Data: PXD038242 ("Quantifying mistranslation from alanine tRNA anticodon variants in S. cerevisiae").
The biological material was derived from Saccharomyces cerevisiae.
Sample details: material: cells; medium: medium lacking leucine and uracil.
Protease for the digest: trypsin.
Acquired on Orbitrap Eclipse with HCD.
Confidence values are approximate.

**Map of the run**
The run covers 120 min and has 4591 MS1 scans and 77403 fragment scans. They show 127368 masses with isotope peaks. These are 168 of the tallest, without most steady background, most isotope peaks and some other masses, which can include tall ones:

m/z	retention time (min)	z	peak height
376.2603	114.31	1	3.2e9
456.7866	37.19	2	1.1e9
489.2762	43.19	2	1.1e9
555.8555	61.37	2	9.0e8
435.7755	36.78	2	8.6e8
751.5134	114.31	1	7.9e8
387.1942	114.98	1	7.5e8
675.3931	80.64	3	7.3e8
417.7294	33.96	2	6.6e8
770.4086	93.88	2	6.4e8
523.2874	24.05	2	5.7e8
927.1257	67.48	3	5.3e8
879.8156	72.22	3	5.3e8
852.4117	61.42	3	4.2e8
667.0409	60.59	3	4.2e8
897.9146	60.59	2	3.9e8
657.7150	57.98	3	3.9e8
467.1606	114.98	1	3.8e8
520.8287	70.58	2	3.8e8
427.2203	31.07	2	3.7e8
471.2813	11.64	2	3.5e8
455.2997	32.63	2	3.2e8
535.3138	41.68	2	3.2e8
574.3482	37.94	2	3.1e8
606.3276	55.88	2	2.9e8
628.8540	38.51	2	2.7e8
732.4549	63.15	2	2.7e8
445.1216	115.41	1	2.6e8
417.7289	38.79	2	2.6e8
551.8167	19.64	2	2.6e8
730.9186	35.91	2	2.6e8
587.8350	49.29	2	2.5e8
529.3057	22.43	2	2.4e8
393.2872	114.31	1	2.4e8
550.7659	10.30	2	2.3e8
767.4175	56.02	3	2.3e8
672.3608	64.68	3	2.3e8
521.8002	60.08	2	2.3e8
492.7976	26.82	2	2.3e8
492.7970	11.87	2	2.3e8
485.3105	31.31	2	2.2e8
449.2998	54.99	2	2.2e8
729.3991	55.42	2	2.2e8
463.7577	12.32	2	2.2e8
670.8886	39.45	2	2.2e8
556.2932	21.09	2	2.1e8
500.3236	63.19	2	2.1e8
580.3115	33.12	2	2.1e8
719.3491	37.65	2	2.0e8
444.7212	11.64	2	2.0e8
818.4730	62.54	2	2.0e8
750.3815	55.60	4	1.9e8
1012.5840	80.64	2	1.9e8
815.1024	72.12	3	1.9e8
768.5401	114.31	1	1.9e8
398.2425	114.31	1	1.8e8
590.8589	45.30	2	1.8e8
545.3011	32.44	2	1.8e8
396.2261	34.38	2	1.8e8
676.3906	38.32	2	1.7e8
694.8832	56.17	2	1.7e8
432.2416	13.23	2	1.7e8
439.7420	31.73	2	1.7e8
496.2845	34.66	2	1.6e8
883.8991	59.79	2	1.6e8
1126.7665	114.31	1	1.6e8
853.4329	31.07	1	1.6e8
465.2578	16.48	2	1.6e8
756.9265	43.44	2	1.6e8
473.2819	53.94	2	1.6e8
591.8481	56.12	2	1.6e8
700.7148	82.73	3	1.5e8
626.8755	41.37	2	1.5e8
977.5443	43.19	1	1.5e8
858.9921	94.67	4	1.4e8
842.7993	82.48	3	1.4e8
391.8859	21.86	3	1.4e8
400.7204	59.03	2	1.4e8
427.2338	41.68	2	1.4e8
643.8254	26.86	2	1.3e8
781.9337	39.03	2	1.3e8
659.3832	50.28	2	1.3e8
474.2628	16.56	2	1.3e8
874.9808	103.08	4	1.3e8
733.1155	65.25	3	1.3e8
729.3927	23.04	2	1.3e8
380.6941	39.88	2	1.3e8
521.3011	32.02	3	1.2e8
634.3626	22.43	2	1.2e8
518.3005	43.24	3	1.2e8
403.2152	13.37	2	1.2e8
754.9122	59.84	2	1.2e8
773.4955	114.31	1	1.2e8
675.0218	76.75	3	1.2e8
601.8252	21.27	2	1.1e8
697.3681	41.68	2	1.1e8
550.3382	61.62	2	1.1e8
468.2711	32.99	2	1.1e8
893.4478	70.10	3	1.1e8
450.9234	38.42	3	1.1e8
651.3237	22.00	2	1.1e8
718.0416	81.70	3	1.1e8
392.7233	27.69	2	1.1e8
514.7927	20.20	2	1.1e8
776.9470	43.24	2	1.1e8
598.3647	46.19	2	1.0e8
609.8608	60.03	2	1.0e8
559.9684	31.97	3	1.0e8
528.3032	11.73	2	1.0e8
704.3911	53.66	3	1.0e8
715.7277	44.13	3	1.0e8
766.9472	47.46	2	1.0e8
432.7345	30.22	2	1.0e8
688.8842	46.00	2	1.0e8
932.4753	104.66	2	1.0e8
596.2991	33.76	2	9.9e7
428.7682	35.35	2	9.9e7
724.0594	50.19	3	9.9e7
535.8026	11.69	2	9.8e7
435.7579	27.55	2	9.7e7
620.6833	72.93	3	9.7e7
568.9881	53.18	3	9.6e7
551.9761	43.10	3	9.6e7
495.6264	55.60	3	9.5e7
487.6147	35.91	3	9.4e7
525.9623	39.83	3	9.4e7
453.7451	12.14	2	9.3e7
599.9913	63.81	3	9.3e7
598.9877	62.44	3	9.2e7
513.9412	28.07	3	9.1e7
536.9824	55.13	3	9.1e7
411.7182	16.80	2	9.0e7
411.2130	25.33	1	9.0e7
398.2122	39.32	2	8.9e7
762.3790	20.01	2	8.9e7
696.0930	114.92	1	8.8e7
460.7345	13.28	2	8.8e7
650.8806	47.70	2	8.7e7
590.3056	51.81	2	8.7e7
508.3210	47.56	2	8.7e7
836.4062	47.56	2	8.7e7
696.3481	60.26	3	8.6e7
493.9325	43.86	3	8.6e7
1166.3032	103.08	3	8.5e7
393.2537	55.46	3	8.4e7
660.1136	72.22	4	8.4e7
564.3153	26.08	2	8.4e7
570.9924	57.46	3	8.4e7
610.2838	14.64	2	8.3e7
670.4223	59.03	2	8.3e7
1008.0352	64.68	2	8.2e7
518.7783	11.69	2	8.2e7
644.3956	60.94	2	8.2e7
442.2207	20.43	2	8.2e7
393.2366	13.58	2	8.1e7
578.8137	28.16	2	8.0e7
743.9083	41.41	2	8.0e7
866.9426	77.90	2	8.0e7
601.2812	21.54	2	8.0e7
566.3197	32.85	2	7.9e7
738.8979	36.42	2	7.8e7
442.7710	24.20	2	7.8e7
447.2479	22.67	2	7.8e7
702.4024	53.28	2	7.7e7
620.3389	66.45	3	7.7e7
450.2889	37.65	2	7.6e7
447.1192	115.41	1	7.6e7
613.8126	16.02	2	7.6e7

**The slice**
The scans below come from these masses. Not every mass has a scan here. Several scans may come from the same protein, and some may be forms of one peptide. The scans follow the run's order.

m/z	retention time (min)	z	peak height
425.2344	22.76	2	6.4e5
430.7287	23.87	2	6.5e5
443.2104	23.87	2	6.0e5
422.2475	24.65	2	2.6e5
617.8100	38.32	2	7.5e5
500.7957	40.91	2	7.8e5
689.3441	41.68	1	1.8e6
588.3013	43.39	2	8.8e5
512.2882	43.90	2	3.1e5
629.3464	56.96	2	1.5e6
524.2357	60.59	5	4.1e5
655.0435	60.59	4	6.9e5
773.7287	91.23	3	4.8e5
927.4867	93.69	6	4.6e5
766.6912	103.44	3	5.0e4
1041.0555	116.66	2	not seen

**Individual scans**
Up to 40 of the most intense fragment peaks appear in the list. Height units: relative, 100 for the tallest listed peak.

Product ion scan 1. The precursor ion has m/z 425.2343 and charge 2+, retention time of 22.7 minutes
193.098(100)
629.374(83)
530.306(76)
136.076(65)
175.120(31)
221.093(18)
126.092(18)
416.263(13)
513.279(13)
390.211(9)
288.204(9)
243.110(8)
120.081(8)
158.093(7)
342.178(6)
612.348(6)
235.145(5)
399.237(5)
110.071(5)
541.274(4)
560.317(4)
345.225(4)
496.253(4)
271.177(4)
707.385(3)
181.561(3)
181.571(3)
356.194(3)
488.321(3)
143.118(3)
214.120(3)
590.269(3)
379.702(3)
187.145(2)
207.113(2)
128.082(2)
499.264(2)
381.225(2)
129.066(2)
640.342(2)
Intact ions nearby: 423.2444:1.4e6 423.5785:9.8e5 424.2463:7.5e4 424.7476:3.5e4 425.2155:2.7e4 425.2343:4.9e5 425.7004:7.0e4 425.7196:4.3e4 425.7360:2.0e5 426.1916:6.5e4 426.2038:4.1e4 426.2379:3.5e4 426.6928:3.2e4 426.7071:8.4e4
What each peak is: 136.076 -> immonium Y, 158.093 -> y1-NH3, 175.120 -> y1, 193.098 -> a2, 214.120 -> int VN, 221.093 -> b2, 243.110 -> int NQ, 271.177 -> y2-NH3, 288.204 -> y2, 342.178 -> int VNQ, 356.194 -> int NQL, 399.237 -> y3-NH3, 416.263 -> y3, 513.279 -> y4-NH3, 530.306 -> y4, 612.348 -> y5-NH3, 629.374 -> y5
Sequences that fit:
  GYVNQLR: 0.99

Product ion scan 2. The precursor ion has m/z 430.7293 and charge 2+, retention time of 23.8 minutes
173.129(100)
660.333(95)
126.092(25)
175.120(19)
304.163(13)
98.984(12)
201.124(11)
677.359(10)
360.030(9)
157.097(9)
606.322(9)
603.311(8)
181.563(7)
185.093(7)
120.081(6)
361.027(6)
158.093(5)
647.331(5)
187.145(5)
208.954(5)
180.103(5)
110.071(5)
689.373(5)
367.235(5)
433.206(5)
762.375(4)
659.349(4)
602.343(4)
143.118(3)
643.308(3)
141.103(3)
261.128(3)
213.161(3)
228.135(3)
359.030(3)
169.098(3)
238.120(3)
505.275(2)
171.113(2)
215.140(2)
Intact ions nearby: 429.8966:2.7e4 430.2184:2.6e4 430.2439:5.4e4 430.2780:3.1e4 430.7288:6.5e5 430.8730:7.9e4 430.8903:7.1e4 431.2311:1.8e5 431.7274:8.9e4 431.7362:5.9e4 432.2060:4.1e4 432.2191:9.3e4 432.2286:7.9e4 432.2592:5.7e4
What each peak is: 143.118 -> int LG-CO, 158.093 -> y1-NH3, 171.113 -> int LG, 173.129 -> a2, 175.120 -> y1, 201.124 -> b2, 228.135 -> int LGG, 304.163 -> y2, 433.206 -> y3, 603.311 -> y5, 643.308 -> y6-NH3, 660.333 -> y6
Sequences that fit:
  SLGGLEER: 0.99

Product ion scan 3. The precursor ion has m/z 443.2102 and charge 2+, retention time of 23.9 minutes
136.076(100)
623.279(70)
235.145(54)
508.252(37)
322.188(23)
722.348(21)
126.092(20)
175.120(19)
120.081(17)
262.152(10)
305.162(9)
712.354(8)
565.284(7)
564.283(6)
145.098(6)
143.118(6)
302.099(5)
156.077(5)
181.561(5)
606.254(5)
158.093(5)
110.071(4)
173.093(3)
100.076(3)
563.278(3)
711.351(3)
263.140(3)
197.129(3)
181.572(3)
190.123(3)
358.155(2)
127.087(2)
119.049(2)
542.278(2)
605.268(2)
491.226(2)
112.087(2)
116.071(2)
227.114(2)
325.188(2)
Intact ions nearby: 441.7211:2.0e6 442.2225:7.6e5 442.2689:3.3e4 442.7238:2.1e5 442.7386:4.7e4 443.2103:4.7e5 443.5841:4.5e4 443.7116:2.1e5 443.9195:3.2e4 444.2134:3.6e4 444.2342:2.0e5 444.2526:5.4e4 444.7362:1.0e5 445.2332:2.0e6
What each peak is: 112.087 -> immonium R-NH3, 120.081 -> immonium F, 136.076 -> immonium Y, 158.093 -> y1-NH3, 175.120 -> y1, 235.145 -> a2, 263.140 -> b2, 302.099 -> int DGE, 305.162 -> y2-NH3, 322.188 -> y2, 491.226 -> y4-NH3, 508.252 -> y4, 605.268 -> y5-H2O, 606.254 -> y5-NH3, 623.279 -> y5, 722.348 -> y6
Sequences that fit:
  YVDGEFR: 0.99

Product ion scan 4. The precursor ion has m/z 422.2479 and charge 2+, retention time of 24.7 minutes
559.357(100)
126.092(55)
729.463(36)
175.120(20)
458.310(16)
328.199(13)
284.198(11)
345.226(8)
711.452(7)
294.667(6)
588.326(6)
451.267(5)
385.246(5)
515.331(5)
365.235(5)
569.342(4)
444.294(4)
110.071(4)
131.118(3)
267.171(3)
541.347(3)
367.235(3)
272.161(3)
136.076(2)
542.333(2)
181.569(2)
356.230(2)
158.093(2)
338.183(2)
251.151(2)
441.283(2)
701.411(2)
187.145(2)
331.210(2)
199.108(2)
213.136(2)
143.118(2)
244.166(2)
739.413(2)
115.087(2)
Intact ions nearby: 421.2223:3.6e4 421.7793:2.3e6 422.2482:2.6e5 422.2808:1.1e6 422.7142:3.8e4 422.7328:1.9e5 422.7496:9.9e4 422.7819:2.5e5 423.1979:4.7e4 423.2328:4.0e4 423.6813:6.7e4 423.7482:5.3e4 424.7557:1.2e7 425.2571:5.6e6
What each peak is: 110.071 -> immonium H, 115.087 -> a2, 136.076 -> immonium Y, 158.093 -> y1-NH3, 175.120 -> y1, 294.667 -> y4++, 338.183 -> y2, 451.267 -> y3, 588.326 -> y4, 701.411 -> y5
Sequences that fit:
  AALHLYR: 0.90

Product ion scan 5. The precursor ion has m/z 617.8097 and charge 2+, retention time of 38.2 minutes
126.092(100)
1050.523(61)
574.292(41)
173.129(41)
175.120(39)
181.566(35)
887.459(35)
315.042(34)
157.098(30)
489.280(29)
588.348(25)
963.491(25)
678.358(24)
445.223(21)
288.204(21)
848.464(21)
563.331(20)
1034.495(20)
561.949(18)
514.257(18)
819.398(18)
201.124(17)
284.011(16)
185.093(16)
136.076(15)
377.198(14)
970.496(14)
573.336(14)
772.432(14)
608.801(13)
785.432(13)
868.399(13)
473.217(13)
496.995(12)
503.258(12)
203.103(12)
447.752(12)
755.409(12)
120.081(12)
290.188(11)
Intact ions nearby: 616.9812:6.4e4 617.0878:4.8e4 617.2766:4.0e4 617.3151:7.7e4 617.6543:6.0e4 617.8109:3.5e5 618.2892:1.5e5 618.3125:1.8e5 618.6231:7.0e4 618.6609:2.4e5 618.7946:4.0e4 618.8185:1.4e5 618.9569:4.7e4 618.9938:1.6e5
What each peak is: 120.081 -> immonium F, 126.092 -> immonium K(ac)-NH3, 157.098 -> a2, 175.120 -> y1, 185.093 -> b2, 288.204 -> y2, 563.331 -> y4, 574.292 -> y9++, 608.801 -> parent-H2O++, 678.358 -> y5, 848.464 -> y6, 963.491 -> y7, 1050.523 -> y8
Sequences that fit:
  SPSDK(ac)DFQIR: 0.99

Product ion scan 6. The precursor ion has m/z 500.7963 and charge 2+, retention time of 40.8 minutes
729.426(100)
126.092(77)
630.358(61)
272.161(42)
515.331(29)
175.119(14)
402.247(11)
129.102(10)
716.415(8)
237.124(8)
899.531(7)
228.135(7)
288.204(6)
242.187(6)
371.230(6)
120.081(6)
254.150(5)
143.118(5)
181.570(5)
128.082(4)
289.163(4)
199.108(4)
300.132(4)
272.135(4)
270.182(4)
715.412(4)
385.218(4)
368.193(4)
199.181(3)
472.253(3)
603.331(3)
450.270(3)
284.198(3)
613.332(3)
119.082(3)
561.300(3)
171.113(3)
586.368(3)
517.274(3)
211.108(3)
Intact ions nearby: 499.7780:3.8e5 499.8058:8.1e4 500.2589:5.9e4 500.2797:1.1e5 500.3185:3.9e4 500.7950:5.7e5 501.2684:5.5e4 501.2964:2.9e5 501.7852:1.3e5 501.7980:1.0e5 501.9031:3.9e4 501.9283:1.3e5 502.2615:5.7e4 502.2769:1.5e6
What each peak is: 126.092 -> immonium K(ac)-NH3, 143.118 -> immonium K(ac), 175.119 -> y1, 228.135 -> int LN, 242.187 -> int K(ac)V-CO, 254.150 -> b2-H2O, 270.182 -> int K(ac)V, 272.135 -> y2-NH3, 272.161 -> b2, 289.163 -> y2, 371.230 -> b3, 385.218 -> y3-NH3, 402.247 -> y3, 450.270 -> y7++, 515.331 -> y4, 613.332 -> y5-NH3, 630.358 -> y5, 729.426 -> y6, 899.531 -> y7
Sequences that fit:
  TK(ac)VDILNR: 0.99

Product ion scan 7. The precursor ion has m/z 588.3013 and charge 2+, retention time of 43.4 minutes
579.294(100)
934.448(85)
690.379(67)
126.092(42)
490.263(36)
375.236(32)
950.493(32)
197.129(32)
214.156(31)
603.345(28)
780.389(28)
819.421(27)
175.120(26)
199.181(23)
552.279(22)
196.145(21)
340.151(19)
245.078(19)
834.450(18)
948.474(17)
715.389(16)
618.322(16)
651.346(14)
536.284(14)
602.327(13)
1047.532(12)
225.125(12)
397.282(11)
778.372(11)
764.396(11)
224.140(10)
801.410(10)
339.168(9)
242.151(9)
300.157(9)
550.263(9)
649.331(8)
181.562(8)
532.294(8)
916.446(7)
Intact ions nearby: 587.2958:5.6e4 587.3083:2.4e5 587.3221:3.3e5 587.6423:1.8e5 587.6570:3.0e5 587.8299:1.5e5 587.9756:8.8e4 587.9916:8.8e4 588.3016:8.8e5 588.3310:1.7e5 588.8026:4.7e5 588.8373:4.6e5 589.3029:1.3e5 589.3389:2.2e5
What each peak is: 175.120 -> y1, 214.156 -> a2, 224.140 -> b2-H2O, 225.125 -> b2-NH3, 242.151 -> b2, 245.078 -> int DE, 339.168 -> b3-H2O, 340.151 -> b3-NH3, 375.236 -> y3, 490.263 -> y4, 579.294 -> parent-H2O++, 603.345 -> y5, 690.379 -> y6, 801.410 -> y7-H2O, 819.421 -> y7, 916.446 -> y8-H2O, 934.448 -> y8, 1047.532 -> y9
Sequences that fit:
  QLDESLDSLR: 0.99

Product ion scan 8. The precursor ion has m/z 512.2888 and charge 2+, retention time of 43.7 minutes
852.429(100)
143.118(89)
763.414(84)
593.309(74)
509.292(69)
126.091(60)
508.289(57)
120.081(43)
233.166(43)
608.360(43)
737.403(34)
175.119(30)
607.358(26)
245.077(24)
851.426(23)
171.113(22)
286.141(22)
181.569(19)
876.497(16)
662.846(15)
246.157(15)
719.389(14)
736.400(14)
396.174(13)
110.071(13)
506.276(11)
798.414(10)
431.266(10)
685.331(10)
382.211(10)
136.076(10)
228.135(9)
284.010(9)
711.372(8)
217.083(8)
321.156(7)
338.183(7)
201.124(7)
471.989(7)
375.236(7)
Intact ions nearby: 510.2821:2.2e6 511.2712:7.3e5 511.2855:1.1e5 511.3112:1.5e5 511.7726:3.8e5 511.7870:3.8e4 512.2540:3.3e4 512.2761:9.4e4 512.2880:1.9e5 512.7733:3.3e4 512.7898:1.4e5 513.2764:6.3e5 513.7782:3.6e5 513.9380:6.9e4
What each peak is: 120.081 -> immonium F, 126.091 -> immonium K(ac)-NH3, 143.118 -> immonium K(ac), 175.119 -> y1, 233.166 -> a2, 375.236 -> y3, 382.211 -> y6++, 431.266 -> b3, 506.276 -> y4, 593.309 -> y5, 763.414 -> y6, 876.497 -> y7
Sequences that fit:
  FLK(ac)SMVTR: 0.99
Likely co-fragmented peptide: GLDEVGLYR (2+), giving 171.113 -> b2, 286.141 -> b3, 338.183 -> y2, 508.289 -> y4, 607.358 -> y5, 736.400 -> y6, 851.426 -> y7

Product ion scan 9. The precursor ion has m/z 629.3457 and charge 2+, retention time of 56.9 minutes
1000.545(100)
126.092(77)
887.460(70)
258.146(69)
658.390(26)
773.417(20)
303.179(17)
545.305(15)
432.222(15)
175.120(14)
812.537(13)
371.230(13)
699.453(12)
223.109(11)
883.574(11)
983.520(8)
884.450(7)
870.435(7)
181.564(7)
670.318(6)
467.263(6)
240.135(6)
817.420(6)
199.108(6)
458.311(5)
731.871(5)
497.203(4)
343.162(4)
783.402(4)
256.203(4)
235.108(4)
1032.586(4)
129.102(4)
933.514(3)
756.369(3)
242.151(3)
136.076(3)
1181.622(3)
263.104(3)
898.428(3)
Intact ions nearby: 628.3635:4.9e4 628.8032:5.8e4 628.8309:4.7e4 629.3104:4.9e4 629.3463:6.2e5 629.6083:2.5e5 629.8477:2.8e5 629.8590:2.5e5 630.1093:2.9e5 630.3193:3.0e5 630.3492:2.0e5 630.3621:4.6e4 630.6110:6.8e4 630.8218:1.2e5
What each peak is: 126.092 -> immonium K(ac)-NH3, 175.120 -> y1, 240.135 -> b2-H2O, 258.146 -> b2, 303.179 -> y2, 343.162 -> int LND, 371.230 -> b3, 432.222 -> y3, 467.263 -> b4-H2O, 545.305 -> y4, 658.390 -> y5, 773.417 -> y6, 870.435 -> y7-NH3, 887.460 -> y7, 983.520 -> y8-NH3, 1000.545 -> y8
Sequences that fit:
  SK(ac)LNDLLEQR: 0.99

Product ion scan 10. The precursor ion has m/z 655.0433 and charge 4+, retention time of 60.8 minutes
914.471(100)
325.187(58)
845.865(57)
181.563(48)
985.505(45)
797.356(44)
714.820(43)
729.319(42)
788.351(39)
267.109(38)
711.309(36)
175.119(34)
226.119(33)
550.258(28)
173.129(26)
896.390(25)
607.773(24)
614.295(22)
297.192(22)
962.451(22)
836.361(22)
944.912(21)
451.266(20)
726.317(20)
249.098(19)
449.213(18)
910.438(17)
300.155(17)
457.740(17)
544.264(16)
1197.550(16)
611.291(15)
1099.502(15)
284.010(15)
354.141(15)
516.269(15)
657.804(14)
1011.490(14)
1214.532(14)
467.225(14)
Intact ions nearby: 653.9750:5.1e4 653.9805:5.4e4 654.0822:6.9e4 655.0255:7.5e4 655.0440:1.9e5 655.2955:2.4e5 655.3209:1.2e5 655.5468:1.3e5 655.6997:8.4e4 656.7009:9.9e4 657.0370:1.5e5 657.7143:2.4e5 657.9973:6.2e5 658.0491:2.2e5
What each peak is: 175.119 -> y1, 249.098 -> b2-H2O, 267.109 -> b2, 354.141 -> b3, 449.213 -> b4-H2O, 451.266 -> y3, 467.225 -> b4, 550.258 -> y8++, 607.773 -> y9++, 614.295 -> b5, 711.309 -> b6-H2O, 714.820 -> y11++, 729.319 -> b6, 788.351 -> y12++, 845.865 -> y13++, 896.390 -> y14++, 944.912 -> y15++, 962.451 -> y7, 1099.502 -> y8, 1214.532 -> y9
Sequences that fit:
  EHSLFDPTDFDVDHDC(cam)HVIYR: 0.99

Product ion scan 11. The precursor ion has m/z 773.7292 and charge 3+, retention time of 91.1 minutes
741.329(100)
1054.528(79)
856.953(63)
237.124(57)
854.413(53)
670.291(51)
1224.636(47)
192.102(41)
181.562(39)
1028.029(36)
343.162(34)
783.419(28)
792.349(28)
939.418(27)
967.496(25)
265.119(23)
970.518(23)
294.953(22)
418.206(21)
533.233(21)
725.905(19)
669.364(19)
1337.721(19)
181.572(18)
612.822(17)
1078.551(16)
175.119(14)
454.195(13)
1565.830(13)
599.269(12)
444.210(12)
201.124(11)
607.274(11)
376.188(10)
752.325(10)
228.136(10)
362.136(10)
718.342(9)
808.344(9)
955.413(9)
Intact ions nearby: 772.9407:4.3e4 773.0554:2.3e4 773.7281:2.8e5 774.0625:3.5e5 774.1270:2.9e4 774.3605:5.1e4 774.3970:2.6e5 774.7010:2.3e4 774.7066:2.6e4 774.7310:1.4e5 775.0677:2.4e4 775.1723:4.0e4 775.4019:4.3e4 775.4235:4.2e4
What each peak is: 175.119 -> y1, 201.124 -> int SL, 228.136 -> int GK(ac), 237.124 -> a2, 265.119 -> b2, 343.162 -> int DGK(ac), 362.136 -> b3-H2O, 376.188 -> int FDL, 418.206 -> y3, 444.210 -> int TDGK(ac), 533.233 -> y4, 607.274 -> b5, 612.822 -> y10++, 669.364 -> y11++, 670.291 -> y5, 725.905 -> y12++, 741.329 -> y6, 783.419 -> y13++, 854.413 -> y7, 856.953 -> y14++, 967.496 -> y8, 970.518 -> y16++, 1028.029 -> y17++, 1054.528 -> y9, 1078.551 -> y18++, 1224.636 -> y10, 1337.721 -> y11, 1565.830 -> y13
Sequences that fit:
  YTDGK(ac)FDLLK(ac)SLIAHDNER: 0.90

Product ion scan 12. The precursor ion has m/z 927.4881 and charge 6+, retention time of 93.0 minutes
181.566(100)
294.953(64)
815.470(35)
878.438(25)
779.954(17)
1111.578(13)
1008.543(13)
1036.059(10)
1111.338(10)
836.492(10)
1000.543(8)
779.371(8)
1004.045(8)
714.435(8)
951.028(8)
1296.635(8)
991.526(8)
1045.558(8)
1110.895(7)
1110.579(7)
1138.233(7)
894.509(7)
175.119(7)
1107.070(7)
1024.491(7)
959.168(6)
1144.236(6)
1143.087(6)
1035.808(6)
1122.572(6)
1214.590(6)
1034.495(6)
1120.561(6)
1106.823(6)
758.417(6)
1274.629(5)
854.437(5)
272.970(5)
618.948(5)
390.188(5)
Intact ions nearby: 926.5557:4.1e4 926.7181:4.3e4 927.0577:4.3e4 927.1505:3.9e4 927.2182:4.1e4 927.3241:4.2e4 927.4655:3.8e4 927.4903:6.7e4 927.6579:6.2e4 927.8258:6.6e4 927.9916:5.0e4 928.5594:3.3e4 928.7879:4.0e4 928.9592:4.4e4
What each peak is: no assignments
Sequences that fit: no peptide assigned

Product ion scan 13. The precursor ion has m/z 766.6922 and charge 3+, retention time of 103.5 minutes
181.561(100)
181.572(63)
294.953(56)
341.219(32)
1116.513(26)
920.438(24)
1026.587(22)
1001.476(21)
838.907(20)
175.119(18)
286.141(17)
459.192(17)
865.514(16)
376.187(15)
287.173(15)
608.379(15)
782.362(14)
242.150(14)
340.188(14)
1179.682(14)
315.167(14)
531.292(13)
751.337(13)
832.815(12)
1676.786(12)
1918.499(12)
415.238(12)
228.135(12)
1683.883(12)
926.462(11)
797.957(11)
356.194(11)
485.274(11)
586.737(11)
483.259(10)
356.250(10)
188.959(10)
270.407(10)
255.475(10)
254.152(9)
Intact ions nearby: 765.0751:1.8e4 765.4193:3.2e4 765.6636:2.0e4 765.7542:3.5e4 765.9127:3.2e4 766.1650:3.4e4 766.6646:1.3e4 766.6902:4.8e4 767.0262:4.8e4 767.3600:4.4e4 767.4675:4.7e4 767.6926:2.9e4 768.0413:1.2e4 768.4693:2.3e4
What each peak is: 175.119 -> y1, 315.167 -> int LNS, 459.192 -> b3, 751.337 -> y6, 782.362 -> y13++, 838.907 -> y14++, 920.438 -> y15++, 1001.476 -> y8, 1116.513 -> y9, 1676.786 -> y14
Sequences that fit:
  (ac)-MDK(ac)YLNSFVDHLSEWSSR: 0.90

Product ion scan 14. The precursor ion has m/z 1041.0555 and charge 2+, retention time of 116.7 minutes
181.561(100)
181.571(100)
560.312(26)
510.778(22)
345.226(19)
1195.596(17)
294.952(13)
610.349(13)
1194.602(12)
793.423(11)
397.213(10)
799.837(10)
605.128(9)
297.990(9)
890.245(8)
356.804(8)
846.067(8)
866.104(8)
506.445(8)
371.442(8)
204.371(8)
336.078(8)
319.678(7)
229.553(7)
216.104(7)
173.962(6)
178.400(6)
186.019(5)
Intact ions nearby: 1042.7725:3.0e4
What each peak is: no assignments
Sequences that fit: unknown

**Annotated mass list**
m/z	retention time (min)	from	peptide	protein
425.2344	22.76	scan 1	GYVNQLR	STV1
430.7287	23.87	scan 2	SLGGLEER	RIO1
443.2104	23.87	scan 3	YVDGEFR	RIO1
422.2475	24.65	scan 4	AALHLYR	ARD1
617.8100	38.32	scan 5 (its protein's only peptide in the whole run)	SPSDK(ac)DFQIR	CIN2 (rests on one peptide)
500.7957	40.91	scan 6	TK(ac)VDILNR	STV1
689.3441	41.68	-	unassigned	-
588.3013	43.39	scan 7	QLDESLDSLR	STV1
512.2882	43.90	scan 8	FLK(ac)SMVTR	RIO1
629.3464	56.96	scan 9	SK(ac)LNDLLEQR	STV1
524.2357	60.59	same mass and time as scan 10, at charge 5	EHSLFDPTDFDVDHDC(cam)HVIYR	YKL100C
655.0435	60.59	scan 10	EHSLFDPTDFDVDHDC(cam)HVIYR	YKL100C
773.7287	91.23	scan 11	YTDGK(ac)FDLLK(ac)SLIAHDNER	RIO1
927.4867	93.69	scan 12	unassigned	-
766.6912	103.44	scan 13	(ac)-MDK(ac)YLNSFVDHLSEWSSR	YKL100C
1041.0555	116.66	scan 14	unassigned	-

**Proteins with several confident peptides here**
- Scans 1, 6, 7 and 9: 4 peptides of V-type proton ATPase subunit a, Golgi isoform (STV1, P37296). These scans cover residues 53-59, 132-151 and 247-254 of its 890 residues.
- Scans 2, 3, 8 and 11: 4 peptides of Serine/threonine-protein kinase RIO1 (RIO1, Q12196). These scans cover residues 65-72, 140-146, 354-361 and 366-384 of its 484 residues.
- Scans 10 and 13: 2 peptides of Probable intramembrane protease YKL100C (YKL100C, P34248). These scans cover residues 1-18 and 114-134 of its 587 residues.